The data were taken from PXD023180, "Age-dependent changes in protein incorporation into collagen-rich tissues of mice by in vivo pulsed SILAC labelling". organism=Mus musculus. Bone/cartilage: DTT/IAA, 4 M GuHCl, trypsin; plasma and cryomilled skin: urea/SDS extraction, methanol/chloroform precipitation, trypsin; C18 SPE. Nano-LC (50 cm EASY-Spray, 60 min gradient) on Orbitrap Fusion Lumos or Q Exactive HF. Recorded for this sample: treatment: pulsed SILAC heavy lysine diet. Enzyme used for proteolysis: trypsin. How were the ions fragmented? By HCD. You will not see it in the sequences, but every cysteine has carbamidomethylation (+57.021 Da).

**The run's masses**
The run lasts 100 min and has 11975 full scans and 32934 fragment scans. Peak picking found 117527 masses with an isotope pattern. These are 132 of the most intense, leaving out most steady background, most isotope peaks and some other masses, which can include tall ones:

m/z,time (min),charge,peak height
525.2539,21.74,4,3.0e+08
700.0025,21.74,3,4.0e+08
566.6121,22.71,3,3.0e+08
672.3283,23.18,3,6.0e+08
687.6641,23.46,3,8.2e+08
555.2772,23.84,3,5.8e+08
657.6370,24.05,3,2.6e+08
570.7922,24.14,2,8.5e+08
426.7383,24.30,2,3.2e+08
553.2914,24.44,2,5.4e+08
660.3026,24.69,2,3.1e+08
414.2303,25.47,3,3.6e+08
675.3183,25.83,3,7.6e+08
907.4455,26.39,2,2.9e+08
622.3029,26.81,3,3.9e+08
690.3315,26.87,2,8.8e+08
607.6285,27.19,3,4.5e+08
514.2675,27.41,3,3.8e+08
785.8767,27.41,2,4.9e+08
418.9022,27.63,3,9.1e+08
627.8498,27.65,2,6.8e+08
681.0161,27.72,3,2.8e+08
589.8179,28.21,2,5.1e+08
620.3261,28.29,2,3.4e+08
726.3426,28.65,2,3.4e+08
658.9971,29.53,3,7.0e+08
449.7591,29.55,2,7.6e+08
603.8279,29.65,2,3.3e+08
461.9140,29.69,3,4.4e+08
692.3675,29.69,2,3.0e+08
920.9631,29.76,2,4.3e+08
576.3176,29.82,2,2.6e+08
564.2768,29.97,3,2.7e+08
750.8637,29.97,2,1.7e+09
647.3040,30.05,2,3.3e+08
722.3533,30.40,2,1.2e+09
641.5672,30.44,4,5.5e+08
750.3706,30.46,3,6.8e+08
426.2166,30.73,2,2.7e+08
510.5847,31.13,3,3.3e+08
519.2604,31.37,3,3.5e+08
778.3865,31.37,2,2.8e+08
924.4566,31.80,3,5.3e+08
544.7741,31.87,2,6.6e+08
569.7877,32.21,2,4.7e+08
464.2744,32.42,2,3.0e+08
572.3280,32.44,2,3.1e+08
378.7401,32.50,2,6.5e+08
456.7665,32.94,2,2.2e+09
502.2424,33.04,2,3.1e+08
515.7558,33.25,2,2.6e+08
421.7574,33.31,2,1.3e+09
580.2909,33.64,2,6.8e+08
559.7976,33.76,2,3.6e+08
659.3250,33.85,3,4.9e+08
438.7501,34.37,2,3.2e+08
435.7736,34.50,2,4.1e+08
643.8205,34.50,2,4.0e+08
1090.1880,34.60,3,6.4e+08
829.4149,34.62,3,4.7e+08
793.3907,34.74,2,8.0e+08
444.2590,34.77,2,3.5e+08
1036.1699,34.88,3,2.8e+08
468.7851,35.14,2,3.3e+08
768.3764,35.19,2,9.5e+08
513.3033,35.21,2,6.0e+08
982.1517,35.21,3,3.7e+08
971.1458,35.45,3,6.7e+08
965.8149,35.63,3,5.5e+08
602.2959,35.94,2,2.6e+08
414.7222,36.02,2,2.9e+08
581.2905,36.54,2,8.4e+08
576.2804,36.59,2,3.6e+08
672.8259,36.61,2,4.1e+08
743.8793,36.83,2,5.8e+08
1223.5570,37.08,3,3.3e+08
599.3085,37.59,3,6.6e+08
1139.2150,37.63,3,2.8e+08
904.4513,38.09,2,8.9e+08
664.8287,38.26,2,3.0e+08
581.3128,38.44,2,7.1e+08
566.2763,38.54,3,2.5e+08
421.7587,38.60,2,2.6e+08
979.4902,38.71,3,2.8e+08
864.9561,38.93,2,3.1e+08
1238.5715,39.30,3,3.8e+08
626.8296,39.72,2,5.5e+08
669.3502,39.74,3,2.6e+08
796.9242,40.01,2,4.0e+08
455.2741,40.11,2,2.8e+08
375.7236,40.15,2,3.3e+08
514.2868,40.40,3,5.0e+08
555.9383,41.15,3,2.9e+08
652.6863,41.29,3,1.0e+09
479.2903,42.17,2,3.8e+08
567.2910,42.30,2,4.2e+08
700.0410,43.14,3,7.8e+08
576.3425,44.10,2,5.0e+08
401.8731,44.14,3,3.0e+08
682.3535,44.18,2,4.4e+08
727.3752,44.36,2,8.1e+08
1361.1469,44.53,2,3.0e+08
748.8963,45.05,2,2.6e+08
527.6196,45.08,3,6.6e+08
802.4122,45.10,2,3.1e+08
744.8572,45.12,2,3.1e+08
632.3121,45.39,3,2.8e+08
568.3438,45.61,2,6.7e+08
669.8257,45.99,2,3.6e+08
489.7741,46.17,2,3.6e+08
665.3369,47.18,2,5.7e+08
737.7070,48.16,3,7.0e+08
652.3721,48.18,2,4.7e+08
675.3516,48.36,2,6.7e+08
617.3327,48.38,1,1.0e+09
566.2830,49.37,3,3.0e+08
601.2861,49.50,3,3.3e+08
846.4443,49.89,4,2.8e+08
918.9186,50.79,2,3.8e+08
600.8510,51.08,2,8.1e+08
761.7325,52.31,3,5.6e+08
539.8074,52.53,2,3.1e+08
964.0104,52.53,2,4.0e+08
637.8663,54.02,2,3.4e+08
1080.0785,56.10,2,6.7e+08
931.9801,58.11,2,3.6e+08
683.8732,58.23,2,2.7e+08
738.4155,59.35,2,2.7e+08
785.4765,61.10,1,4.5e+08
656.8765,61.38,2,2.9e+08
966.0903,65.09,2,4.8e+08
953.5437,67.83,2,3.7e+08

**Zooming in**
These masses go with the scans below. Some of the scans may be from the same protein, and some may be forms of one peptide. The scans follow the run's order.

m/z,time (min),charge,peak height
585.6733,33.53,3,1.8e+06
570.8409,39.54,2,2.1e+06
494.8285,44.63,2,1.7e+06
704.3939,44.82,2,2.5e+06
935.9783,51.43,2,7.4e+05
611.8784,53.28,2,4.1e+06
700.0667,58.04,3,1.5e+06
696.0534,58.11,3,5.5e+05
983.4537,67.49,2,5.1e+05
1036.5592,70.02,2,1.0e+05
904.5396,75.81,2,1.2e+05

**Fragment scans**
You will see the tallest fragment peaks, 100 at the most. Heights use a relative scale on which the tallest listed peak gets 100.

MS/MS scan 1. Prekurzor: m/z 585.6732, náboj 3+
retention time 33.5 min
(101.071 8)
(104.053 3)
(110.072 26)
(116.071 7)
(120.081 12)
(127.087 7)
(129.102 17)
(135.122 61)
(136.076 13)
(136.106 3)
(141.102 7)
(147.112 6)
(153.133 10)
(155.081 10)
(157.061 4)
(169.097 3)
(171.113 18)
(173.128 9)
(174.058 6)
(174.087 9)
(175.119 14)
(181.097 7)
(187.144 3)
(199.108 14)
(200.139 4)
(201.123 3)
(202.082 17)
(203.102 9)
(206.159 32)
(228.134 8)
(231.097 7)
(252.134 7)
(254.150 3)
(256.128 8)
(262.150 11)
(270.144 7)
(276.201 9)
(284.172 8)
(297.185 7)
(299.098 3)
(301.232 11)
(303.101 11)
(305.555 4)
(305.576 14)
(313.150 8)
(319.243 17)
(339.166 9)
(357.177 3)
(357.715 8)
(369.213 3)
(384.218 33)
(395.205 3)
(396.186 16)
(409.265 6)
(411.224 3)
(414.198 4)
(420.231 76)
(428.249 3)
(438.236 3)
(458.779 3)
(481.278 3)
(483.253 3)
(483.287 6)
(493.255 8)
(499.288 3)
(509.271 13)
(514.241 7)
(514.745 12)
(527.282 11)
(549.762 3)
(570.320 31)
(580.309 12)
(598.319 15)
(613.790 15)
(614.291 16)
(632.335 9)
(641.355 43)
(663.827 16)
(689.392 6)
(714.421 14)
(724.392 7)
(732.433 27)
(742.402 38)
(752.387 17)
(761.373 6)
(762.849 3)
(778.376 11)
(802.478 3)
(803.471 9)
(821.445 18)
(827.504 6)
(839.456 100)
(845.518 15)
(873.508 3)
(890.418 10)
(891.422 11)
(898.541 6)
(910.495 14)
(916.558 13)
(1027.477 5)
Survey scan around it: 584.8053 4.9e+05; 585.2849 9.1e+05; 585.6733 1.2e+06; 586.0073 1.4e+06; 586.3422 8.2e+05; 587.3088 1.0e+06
Identified fragments:
| m/z | ion |
|---|---|
| 153.133 | y1 +K[+6.0201] |
| 297.185 | y3 +GS |
| 384.218 | y4 +S |
| 483.287 | y5 +V |
| 570.320 | y6 +S |
| 641.355 | y7 +A |
| 742.402 | y8 +T |
| 839.456 | y9 +P |
| 420.231 | y9^2+ |
| 910.495 | y10 +A |
| 206.159 | b2 +AK[+6.0201] |
| 319.243 | b3 +I |
| 732.433 | b8 |
| 845.518 | b9 +L |
| 916.558 | b10 +A |
| 458.779 | b10^2+ |
| 135.122 | y1-H2O |
| 136.106 | y1-NH3 |
| 724.392 | y8-H2O |
| 821.445 | y9-H2O |
| 411.224 | y9-H2O^2+ |
| 301.232 | b3-H2O |
| 200.139 | b4-NH3^2+ |
| 714.421 | b8-H2O |
| 357.715 | b8-H2O^2+ |
| 827.504 | b9-H2O |
| 898.541 | b10-H2O |
| 127.087 | int PG-CO |
| 141.102 | int AP-CO |
| 155.081 | int PG |
| 169.097 | int AP |
| 171.113 | int PT-CO |
| 181.097 | int PT-H2O |
| 199.108 | int PT |
| 252.134 | int APT-H2O |
| 256.128 | int PGT |
| 270.144 | int APT |
| 313.150 | int PGTG |
| 357.177 | int PTAS |
| 369.213 | int IPGT |
| 414.198 | int PGTGT |
| 527.282 | int PGTGTL |
Best match: AK[+6.0201]IPGTGTLAPTASVSGSK[+6.0201] [99%]
Protein: Reticulon-2 (Rtn2, O70622)

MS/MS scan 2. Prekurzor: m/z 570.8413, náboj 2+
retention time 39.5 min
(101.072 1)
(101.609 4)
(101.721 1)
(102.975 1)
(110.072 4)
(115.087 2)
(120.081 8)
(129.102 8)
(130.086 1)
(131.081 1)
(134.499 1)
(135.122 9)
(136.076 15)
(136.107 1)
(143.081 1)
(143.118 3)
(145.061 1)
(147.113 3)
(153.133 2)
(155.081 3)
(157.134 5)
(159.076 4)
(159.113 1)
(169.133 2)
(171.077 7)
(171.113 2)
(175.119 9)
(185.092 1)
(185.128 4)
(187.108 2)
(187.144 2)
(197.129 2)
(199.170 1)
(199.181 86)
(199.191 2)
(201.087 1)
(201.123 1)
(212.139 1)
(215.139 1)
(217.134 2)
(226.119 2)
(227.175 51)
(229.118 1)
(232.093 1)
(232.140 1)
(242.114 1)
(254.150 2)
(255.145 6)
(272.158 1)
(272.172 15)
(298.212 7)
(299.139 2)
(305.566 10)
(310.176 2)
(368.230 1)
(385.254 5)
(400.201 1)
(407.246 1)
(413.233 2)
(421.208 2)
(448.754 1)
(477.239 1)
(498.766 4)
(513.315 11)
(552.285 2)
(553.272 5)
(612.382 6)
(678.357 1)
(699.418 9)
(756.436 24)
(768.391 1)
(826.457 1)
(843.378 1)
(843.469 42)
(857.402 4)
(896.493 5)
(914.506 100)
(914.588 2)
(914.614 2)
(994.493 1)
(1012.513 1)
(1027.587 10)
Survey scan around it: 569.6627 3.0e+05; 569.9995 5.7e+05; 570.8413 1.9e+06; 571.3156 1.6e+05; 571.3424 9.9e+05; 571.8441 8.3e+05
Identified fragments:
| m/z | ion |
|---|---|
| 175.119 | y1 +R |
| 272.172 | y2 +P |
| 385.254 | y3 +L |
| 513.315 | y4 +Q |
| 612.382 | y5 +V |
| 699.418 | y6 +S |
| 843.469 | y8 +SG |
| 914.506 | y9 +A |
| 1027.587 | y10 +L |
| 227.175 | b2 +IL |
| 298.212 | b3 +A |
| 255.145 | y2-NH3 |
| 368.230 | y3-NH3 |
| 413.233 | y8-H2O^2+ |
| 896.493 | y9-H2O |
| 448.754 | y9-H2O^2+ |
| 199.181 | a2 |
| 131.081 | int AS-CO |
| 145.061 | int SG |
| 157.134 | int LA-CO |
| 159.076 | int AS |
| 159.113 | int SV-CO |
| 185.128 | int LA |
| 187.108 | int SV |
| 232.093 | int SGS |
| 254.150 | int LAS-H2O |
| 272.158 | int LAS |
| 101.072 | immonium Q |
Best match: ILASGSVQLPR [99%]
Protein: Protein sidekick-2 (Sdk2, Q6V4S5)

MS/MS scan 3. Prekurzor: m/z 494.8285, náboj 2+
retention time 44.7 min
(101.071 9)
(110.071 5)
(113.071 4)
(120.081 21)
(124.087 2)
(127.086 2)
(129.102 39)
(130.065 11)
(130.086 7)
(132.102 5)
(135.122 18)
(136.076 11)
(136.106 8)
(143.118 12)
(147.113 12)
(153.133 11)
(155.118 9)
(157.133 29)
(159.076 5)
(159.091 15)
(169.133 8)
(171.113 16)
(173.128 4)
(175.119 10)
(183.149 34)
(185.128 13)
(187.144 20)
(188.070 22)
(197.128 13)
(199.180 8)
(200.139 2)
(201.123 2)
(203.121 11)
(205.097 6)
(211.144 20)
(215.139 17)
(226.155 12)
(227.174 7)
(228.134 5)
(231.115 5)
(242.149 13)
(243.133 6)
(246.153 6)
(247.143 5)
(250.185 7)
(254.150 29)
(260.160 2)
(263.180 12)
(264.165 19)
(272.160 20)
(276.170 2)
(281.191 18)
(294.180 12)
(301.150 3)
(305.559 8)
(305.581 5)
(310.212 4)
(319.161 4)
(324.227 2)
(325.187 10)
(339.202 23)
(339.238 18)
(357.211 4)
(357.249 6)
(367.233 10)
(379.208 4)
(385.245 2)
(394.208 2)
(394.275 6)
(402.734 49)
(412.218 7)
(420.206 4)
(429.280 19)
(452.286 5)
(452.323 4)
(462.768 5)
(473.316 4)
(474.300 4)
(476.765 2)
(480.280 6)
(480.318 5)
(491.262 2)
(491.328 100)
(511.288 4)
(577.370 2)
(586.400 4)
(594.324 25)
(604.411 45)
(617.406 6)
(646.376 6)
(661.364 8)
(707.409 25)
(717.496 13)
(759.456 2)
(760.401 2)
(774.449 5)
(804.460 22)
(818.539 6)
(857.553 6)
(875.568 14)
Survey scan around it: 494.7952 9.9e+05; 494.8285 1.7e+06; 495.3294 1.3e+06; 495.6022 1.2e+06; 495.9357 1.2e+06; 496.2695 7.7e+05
Identified fragments:
| m/z | ion |
|---|---|
| 153.133 | y1 +K[+6.0201] |
| 281.191 | y2 +Q |
| 394.275 | y3 +L |
| 491.328 | y4 +P |
| 604.411 | y5 +L |
| 717.496 | y6 +L |
| 818.539 | y7 +T |
| 875.568 | y8 +G |
| 171.113 | b2 +LG |
| 272.160 | b3 +T |
| 385.245 | b4 +L |
| 135.122 | y1-H2O |
| 136.106 | y1-NH3 |
| 263.180 | y2-H2O |
| 264.165 | y2-NH3 |
| 473.316 | y4-H2O |
| 474.300 | y4-NH3 |
| 857.553 | y8-H2O |
| 429.280 | y8-H2O^2+ |
| 254.150 | b3-H2O |
| 367.233 | b4-H2O |
| 480.318 | b5-H2O |
| 577.370 | b6-H2O |
| 143.118 | a2 |
| 357.249 | a4 |
| 324.227 | int LLP |
| 339.202 | int PLQ |
| 452.286 | int LPLQ |
| 101.071 | immonium Q |
Best match: LGTLLPLQK[+6.0201] [99%]
Protein: Leukocyte cell-derived chemotaxin-2 (Lect2, A0A0R4J0R8)

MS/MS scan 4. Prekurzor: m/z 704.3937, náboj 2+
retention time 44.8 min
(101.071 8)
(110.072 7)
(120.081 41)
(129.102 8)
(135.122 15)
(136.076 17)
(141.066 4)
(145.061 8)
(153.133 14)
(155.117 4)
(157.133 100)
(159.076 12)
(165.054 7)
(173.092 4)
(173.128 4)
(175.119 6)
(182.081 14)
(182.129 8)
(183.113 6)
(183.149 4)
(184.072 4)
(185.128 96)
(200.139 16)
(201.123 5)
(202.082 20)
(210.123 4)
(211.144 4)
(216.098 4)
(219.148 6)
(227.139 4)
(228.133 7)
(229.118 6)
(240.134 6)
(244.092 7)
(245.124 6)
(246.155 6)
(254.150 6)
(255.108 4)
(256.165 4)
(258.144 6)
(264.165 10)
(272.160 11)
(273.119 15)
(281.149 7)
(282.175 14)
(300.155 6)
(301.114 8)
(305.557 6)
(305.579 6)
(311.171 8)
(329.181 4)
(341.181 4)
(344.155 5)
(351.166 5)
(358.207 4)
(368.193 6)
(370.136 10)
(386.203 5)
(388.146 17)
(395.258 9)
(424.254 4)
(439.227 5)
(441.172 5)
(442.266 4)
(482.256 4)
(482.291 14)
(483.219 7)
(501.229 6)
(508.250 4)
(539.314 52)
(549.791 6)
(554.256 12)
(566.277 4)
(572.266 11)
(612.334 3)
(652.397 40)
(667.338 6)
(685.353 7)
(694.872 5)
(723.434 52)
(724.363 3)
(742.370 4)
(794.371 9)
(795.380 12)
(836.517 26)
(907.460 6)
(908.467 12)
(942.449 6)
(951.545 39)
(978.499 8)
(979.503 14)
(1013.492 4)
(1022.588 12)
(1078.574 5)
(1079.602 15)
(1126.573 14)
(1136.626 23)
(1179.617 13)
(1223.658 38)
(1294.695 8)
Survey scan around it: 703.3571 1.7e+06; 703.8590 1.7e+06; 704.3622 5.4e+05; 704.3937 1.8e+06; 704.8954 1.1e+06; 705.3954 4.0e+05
Identified fragments:
| m/z | ion |
|---|---|
| 153.133 | y1 +K[+6.0201] |
| 282.175 | y2 +E |
| 395.258 | y3 +I |
| 482.291 | y4 +S |
| 539.314 | y5 +G |
| 652.397 | y6 +L |
| 723.434 | y7 +A |
| 836.517 | y8 +L |
| 951.545 | y9 +D |
| 1022.588 | y10 +A |
| 1079.602 | y11 +G |
| 1136.626 | y12 +G |
| 1223.658 | y13 +S |
| 612.334 | y13^2+ |
| 1294.695 | y14 +A |
| 185.128 | b2 +LA |
| 272.160 | b3 +S |
| 329.181 | b4 +G |
| 386.203 | b5 +G |
| 572.266 | b7 +AD |
| 685.353 | b8 +L |
| 135.122 | y1-H2O |
| 264.165 | y2-H2O |
| 254.150 | b3-H2O |
| 311.171 | b4-H2O |
| 368.193 | b5-H2O |
| 439.227 | b6-H2O |
| 554.256 | b7-H2O |
| 667.338 | b8-H2O |
| 157.133 | a2 |
| 358.207 | a5 |
| 141.066 | int AS-H2O |
| 145.061 | int SG |
| 159.076 | int AS |
| 173.128 | int SI-CO |
| 183.113 | int SI-H2O |
| 184.072 | int SGG-H2O |
| 201.123 | int SI |
| 202.082 | int SGG |
| 216.098 | int ASG |
| 229.118 | int DL |
| 240.134 | int LGS-H2O |
| 244.092 | int GAD |
| 258.144 | int LGS |
| 273.119 | int ASGG |
| 300.155 | int ADL |
| 301.114 | int GGAD |
Best match: LASGGADLALGSIEK[+6.0201] [99%]
Protein: Perilipin-1 (Plin1, Q8CGN5)

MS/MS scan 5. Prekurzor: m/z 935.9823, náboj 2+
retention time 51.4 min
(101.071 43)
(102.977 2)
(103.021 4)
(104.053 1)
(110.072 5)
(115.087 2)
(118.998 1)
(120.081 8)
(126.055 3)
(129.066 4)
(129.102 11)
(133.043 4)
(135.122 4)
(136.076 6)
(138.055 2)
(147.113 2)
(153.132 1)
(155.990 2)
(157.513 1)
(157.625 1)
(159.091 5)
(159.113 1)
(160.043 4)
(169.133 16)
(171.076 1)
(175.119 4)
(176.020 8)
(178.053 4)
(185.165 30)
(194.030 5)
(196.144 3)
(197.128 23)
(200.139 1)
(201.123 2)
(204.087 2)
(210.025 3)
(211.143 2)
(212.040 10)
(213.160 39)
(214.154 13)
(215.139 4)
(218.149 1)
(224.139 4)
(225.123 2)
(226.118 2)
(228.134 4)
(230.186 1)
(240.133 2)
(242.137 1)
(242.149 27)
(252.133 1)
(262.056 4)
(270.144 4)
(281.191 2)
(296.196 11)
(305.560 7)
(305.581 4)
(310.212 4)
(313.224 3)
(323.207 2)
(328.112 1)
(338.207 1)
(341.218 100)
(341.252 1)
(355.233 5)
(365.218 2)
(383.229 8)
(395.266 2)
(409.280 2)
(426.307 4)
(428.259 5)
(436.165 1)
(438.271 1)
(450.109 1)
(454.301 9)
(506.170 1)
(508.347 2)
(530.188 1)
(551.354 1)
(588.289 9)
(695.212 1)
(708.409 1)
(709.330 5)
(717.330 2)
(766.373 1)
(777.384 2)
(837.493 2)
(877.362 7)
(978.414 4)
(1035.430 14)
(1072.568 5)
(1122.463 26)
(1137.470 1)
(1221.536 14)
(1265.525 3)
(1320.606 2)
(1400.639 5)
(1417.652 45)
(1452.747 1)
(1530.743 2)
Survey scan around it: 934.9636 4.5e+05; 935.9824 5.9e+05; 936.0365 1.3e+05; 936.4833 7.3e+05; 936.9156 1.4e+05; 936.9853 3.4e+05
Identified fragments:
| m/z | ion |
|---|---|
| 153.132 | y1 +K[+6.0201] |
| 281.191 | y2 +Q |
| 428.259 | y3 +F |
| 588.289 | y4 +C |
| 717.330 | y5 +E |
| 877.362 | y6 +C |
| 978.414 | y7 +T |
| 1035.430 | y8 +G |
| 1122.463 | y9 +S |
| 1221.536 | y10 +V |
| 1320.606 | y11 +V |
| 1417.652 | y12 +P |
| 709.330 | y12^2+ |
| 1530.743 | y13 +L |
| 213.160 | b2 +VL |
| 341.218 | b3 +Q |
| 454.301 | b4 +L |
| 551.354 | b5 +P |
| 135.122 | y1-H2O |
| 323.207 | b3-H2O |
| 185.165 | a2 |
| 313.224 | a3 |
| 426.307 | a4 |
| 169.133 | int PV-CO |
| 197.128 | int PV |
| 211.143 | int LP |
| 214.154 | int LQ-CO |
| 242.149 | int LQ |
| 296.196 | int PVV |
| 310.212 | int LPV |
| 355.233 | int LQL |
| 383.229 | int PVVS |
| 409.280 | int LPVV |
| 436.165 | int CFQ |
| 438.271 | int QLPV |
| 450.109 | int CEC |
| 101.071 | immonium Q |
| 120.081 | immonium F |
| 133.043 | immonium C(cam) |
Best match: VLQLPVVSGTCECFQK[+6.0201] [99%]
Protein: Perilipin-1 (Plin1, Q8CGN5)

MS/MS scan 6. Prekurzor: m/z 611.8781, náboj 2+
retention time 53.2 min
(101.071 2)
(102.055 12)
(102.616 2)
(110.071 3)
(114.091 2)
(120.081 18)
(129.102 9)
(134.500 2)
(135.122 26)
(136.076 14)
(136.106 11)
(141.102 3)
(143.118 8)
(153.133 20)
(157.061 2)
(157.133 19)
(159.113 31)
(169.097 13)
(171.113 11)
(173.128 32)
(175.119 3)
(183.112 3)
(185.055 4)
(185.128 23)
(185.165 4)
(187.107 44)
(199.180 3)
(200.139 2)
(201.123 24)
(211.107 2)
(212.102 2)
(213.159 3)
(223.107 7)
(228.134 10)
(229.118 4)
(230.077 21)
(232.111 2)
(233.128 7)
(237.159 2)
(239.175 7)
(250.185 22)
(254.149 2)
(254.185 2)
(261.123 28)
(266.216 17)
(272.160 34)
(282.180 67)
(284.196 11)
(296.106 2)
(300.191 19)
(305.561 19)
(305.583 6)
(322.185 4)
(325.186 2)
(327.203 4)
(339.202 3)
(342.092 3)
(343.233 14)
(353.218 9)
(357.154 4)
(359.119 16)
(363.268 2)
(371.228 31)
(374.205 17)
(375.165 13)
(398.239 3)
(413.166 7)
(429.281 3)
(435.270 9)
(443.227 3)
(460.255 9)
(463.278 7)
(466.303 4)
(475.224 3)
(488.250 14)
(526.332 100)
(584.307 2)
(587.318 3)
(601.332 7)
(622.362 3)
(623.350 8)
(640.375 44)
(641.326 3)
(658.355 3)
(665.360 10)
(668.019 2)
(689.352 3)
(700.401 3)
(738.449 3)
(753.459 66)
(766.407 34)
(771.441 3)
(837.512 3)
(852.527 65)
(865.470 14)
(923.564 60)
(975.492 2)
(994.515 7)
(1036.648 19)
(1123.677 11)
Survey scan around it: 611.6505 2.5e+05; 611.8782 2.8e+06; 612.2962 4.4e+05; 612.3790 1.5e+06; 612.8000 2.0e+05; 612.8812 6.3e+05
Identified fragments:
| m/z | ion |
|---|---|
| 153.133 | y1 +K[+6.0201] |
| 266.216 | y2 +I |
| 429.281 | y3 +Y |
| 526.332 | y4 +P |
| 640.375 | y5 +N |
| 753.459 | y6 +L |
| 852.527 | y7 +V |
| 923.564 | y8 +A |
| 1036.648 | y9 +L |
| 1123.677 | y10 +S |
| 187.107 | b2 +VS |
| 300.191 | b3 +L |
| 371.228 | b4 +A |
| 135.122 | y1-H2O |
| 136.106 | y1-NH3 |
| 623.350 | y5-NH3 |
| 169.097 | b2-H2O |
| 282.180 | b3-H2O |
| 353.218 | b4-H2O |
| 159.113 | a2 |
| 343.233 | a4 |
| 143.118 | int AV-CO |
| 157.133 | int LA-CO |
| 171.113 | int AV |
| 173.128 | int SL-CO |
| 183.112 | int SL-H2O |
| 185.128 | int LA |
| 185.165 | int VL-CO |
| 200.139 | int LN-CO |
| 201.123 | int SL |
| 212.102 | int NP |
| 213.159 | int VL |
| 228.134 | int LN |
| 233.128 | int PY-CO |
| 254.149 | int SLA-H2O |
| 261.123 | int PY |
| 272.160 | int SLA |
| 284.196 | int LAV |
| 325.186 | int LNP |
| 327.203 | int VLN |
| 374.205 | int PYI |
| 375.165 | int NPY |
| 398.239 | int AVLN |
| 488.250 | int LNPY |
| 136.076 | immonium Y |
Best match: VSLAVLNPYIK[+6.0201] [99%]
Protein: ATP synthase peripheral stalk subunit OSCP, mitochondrial (Atp5po, Q9DB20)

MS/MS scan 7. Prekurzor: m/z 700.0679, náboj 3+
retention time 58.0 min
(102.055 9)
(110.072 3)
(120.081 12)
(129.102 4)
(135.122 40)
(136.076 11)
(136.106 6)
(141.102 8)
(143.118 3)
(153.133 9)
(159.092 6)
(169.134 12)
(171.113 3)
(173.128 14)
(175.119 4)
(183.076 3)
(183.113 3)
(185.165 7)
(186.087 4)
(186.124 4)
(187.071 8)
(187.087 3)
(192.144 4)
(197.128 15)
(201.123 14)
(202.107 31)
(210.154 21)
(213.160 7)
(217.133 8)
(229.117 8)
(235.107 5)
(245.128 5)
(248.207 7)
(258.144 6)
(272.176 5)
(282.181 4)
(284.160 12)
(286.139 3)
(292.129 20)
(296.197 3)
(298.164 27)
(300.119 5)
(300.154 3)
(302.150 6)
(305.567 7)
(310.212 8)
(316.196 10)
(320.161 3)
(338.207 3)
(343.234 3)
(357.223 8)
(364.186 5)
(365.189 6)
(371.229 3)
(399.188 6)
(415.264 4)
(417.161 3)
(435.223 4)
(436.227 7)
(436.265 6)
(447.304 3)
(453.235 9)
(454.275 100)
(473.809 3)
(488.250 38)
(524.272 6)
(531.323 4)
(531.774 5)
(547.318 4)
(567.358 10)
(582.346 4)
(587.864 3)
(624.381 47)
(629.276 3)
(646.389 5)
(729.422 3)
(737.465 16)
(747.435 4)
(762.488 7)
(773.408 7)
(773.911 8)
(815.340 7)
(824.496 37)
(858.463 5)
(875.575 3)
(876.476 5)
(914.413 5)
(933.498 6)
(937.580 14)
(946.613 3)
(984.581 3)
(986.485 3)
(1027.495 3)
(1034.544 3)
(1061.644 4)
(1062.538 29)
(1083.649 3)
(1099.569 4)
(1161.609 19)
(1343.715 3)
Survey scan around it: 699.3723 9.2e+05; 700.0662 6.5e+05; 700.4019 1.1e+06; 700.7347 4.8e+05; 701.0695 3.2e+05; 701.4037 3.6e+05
Identified fragments:
| m/z | ion |
|---|---|
| 153.133 | y1 +K[+6.0201] |
| 210.154 | y2 +G |
| 357.223 | y3 +F |
| 454.275 | y4 +P |
| 567.358 | y5 +L |
| 624.381 | y6 +G |
| 737.465 | y7 +L |
| 824.496 | y8 +S |
| 937.580 | y9 +I |
| 248.207 | b2 +K[+6.0201]L |
| 547.318 | b5 +PSD |
| 646.389 | b6 +V |
| 747.435 | b7 +T |
| 876.476 | b8 +E |
| 933.498 | b9 +G |
| 1062.538 | b10 +E |
| 531.774 | b10^2+ |
| 1161.609 | b11 +V |
| 135.122 | y1-H2O |
| 136.106 | y1-NH3 |
| 192.144 | y2-H2O |
| 436.265 | y4-H2O |
| 415.264 | b4-NH3 |
| 729.422 | b7-H2O |
| 858.463 | b8-H2O |
| 1343.715 | b13-H2O |
| 1034.544 | a10 |
| 143.118 | int LG-CO |
| 171.113 | int LG |
| 173.128 | int VT-CO |
| 183.113 | int VT-H2O |
| 185.165 | int VI-CO |
| 187.071 | int EG |
| 201.123 | int VT |
| 213.160 | int VI |
| 217.133 | int PF-CO |
| 229.117 | int EV |
| 245.128 | int PF |
| 258.144 | int SLG |
| 286.139 | int GEV |
| 300.119 | int PSD |
| 302.150 | int PFG |
| 371.229 | int ISLG |
| 399.188 | int PSDV |
| 417.161 | int TEGE |
| 629.276 | int PSDVTE |
| 102.055 | immonium E |
| 120.081 | immonium F |
Best match: K[+6.0201]LPSDVTEGEVISLGLPFGK[+6.0201] [99%]
Protein: Polypyrimidine tract-binding protein 1 (Ptbp1, P17225)

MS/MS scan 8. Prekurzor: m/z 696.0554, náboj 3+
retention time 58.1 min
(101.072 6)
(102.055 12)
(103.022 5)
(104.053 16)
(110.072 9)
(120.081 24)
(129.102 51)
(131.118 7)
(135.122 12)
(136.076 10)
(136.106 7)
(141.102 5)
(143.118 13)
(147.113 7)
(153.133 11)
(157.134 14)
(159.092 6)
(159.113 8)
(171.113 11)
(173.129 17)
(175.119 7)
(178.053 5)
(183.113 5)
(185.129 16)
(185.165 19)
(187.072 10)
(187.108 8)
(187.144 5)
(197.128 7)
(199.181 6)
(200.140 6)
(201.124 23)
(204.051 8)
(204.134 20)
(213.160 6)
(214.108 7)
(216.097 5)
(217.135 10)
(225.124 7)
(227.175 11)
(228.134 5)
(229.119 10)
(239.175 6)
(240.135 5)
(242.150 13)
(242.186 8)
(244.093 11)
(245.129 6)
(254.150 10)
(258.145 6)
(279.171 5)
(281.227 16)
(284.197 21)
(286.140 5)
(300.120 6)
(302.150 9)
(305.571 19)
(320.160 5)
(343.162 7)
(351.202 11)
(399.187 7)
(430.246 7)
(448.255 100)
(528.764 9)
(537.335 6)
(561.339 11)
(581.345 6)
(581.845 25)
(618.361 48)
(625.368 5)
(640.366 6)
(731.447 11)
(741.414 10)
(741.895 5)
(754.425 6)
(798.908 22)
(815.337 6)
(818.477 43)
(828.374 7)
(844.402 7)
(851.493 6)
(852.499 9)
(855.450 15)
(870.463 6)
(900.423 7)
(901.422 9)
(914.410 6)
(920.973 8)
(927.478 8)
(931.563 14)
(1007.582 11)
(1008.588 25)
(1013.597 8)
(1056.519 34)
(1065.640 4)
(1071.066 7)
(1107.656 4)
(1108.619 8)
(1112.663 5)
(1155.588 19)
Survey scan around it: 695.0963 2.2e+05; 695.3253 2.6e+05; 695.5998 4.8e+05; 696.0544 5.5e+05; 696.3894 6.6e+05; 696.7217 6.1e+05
Identified fragments:
| m/z | ion |
|---|---|
| 147.113 | y1 +K |
| 204.134 | y2 +G |
| 351.202 | y3 +F |
| 448.255 | y4 +P |
| 561.339 | y5 +L |
| 618.361 | y6 +G |
| 731.447 | y7 +L |
| 818.477 | y8 +S |
| 931.563 | y9 +I |
| 242.186 | b2 +KL |
| 640.366 | b6 |
| 741.414 | b7 +T |
| 870.463 | b8 +E |
| 927.478 | b9 +G |
| 1056.519 | b10 +E |
| 528.764 | b10^2+ |
| 1155.588 | b11 +V |
| 129.102 | y1-H2O |
| 187.108 | y2-NH3 |
| 430.246 | y4-H2O |
| 1013.597 | y10-NH3 |
| 240.135 | int SLG-H2O |
| 258.145 | int SLG |
| 284.197 | int LGL |
| 286.140 | int GEV |
| 300.120 | int PSD |
| 302.150 | int PFG |
| 399.187 | int PSDV |
| 102.055 | immonium E |
| 120.081 | immonium F |
Best match: KLPSDVTEGEVISLGLPFGK [99%]
Protein: Polypyrimidine tract-binding protein 1 (Ptbp1, P17225)

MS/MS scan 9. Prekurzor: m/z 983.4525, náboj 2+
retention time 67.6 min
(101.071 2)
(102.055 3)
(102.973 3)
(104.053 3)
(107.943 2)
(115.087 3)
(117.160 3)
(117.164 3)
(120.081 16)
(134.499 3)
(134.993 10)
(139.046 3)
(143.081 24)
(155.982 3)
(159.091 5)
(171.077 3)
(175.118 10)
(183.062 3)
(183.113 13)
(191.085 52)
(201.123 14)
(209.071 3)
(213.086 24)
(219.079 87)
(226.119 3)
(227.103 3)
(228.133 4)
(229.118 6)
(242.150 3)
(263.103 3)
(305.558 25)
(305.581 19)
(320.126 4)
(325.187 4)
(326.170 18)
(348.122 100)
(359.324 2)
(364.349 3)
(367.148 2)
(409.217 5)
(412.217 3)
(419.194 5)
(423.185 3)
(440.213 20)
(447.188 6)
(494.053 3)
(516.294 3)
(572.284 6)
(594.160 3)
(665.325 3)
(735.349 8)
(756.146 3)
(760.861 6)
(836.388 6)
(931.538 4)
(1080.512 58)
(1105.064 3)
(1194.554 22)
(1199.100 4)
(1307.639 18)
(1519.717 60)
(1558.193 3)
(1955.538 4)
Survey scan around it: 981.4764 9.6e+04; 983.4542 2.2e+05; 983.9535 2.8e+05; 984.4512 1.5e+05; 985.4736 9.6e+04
Identified fragments:
| m/z | ion |
|---|---|
| 175.118 | y1 +R |
| 409.217 | y3 +SF |
| 572.284 | y4 +Y |
| 735.349 | y5 +Y |
| 836.388 | y6 +T |
| 1080.512 | y8 +PF |
| 1194.554 | y9 +N |
| 1307.639 | y10 +L |
| 1519.717 | y12 +PD |
| 219.079 | b2 +SM |
| 348.122 | b3 +E |
| 447.188 | b4 +V |
| 191.085 | a2 |
| 320.126 | a3 |
| 419.194 | a4 |
| 201.123 | int EV-CO |
| 213.086 | int PD |
| 228.133 | int LN |
| 229.118 | int EV |
| 325.187 | int LNP |
| 326.170 | int EVP |
| 440.213 | int PDLN |
| 102.055 | immonium E |
| 104.053 | immonium M |
| 120.081 | immonium F |
Best match: SMEVPDLNPFTYYSFR [99%]
Protein: Protein sidekick-2 (Sdk2, Q6V4S5)

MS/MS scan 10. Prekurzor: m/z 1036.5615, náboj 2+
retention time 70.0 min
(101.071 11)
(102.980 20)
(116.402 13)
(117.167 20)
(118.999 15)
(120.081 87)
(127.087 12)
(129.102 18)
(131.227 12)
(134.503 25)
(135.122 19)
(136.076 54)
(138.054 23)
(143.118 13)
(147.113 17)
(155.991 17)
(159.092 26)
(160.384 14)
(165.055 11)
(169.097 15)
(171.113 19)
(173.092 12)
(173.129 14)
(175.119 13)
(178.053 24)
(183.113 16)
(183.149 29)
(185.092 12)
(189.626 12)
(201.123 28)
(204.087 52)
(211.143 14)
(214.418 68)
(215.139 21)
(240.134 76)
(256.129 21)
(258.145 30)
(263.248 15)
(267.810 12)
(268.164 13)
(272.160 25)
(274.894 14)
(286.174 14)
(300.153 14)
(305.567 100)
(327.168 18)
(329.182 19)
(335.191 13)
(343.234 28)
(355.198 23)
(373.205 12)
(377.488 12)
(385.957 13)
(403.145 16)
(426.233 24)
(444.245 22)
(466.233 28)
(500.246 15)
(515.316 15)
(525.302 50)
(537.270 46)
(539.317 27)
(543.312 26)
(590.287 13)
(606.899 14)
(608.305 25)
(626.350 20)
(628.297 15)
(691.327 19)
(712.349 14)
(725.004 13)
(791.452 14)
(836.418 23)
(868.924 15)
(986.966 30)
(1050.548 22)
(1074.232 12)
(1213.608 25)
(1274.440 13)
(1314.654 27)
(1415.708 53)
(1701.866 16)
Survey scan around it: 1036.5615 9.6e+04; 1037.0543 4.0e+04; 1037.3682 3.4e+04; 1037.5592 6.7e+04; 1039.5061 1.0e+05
Identified fragments:
| m/z | ion |
|---|---|
| 147.113 | y1 +K |
| 335.191 | y3 +TS |
| 466.233 | y4 +M |
| 537.270 | y5 +A |
| 608.305 | y6 +A |
| 836.418 | y8 +EV |
| 1050.548 | y10 +TI |
| 1213.608 | y11 +Y |
| 1314.654 | y12 +T |
| 1415.708 | y13 +T |
| 201.123 | b2 +VT |
| 258.145 | b3 +G |
| 543.312 | b6 +LTA |
| 129.102 | y1-H2O |
| 183.113 | b2-H2O |
| 240.134 | b3-H2O |
| 525.302 | b6-H2O |
| 173.129 | a2 |
| 515.316 | a6 |
| 268.164 | int LTA-H2O |
| 272.160 | int TGL |
| 286.174 | int LTA |
| 300.153 | int EVA |
| 373.205 | int TGLT |
| 136.076 | immonium Y |
Best match: VTGLTALTTYTIEVAAMTSK with an M+1 precursor [90%]
Protein: Protein sidekick-2 (Sdk2, Q6V4S5)

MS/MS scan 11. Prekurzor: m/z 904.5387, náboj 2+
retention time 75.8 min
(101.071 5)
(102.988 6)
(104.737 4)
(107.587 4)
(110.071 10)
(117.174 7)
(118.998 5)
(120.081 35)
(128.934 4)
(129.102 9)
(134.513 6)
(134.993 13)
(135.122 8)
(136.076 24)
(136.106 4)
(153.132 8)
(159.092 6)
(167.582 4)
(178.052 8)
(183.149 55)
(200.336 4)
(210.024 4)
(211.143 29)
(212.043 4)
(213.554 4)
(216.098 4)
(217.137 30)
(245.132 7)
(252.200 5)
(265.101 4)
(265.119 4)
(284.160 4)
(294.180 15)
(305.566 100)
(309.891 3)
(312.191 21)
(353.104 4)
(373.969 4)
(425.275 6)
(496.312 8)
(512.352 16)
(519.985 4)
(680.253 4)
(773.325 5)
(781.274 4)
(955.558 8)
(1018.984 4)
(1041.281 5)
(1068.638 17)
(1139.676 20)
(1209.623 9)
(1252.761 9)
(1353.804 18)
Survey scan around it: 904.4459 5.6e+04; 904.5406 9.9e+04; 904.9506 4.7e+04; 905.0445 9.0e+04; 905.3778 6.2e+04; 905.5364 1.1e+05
Identified fragments:
| m/z | ion |
|---|---|
| 153.132 | y1 +K[+6.0201] |
| 252.200 | y2 +V |
| 512.352 | y4 +FL |
| 955.558 | y8 |
| 1068.638 | y9 +L |
| 1139.676 | y10 +A |
| 1252.761 | y11 +L |
| 1353.804 | y12 +T |
| 245.132 | b2 +MI |
| 135.122 | y1-H2O |
| 136.106 | y1-NH3 |
| 217.137 | a2 |
| 294.180 | int PIT-H2O |
| 312.191 | int PIT |
| 425.275 | int IPIT |
| 496.312 | int PITLA |
| 120.081 | immonium F |
Best match: MIPITLALDNTLFLVK[+6.0201] [99%]
Protein: Aminopeptidase N (Anpep, P97449)

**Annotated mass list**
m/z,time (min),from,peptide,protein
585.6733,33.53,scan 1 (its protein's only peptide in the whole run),AK[+6.0201]IPGTGTLAPTASVSGSK[+6.0201],Rtn2 (rests on one peptide)
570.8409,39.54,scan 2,ILASGSVQLPR,Sdk2
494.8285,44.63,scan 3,LGTLLPLQK[+6.0201],Lect2
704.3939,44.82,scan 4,LASGGADLALGSIEK[+6.0201],Plin1
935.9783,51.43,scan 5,VLQLPVVSGTCECFQK[+6.0201],Plin1
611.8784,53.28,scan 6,VSLAVLNPYIK[+6.0201],Atp5po
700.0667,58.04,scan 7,K[+6.0201]LPSDVTEGEVISLGLPFGK[+6.0201],Ptbp1
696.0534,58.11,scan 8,KLPSDVTEGEVISLGLPFGK,Ptbp1
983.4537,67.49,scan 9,SMEVPDLNPFTYYSFR,Sdk2
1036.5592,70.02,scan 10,VTGLTALTTYTIEVAAMTSK with an M+1 precursor,Sdk2
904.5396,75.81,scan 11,MIPITLALDNTLFLVK[+6.0201],Anpep

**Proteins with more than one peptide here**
- Scans 2, 9 and 10: 3 peptides of Protein sidekick-2 (Sdk2, Q6V4S5). These scans cover residues 445-455, 959-978 and 1059-1074 of its 2176 residues.
- Scans 4 and 5: 2 peptides of Perilipin-1 (Plin1, Q8CGN5). These scans cover residues 24-39 and 172-186 of its 517 residues.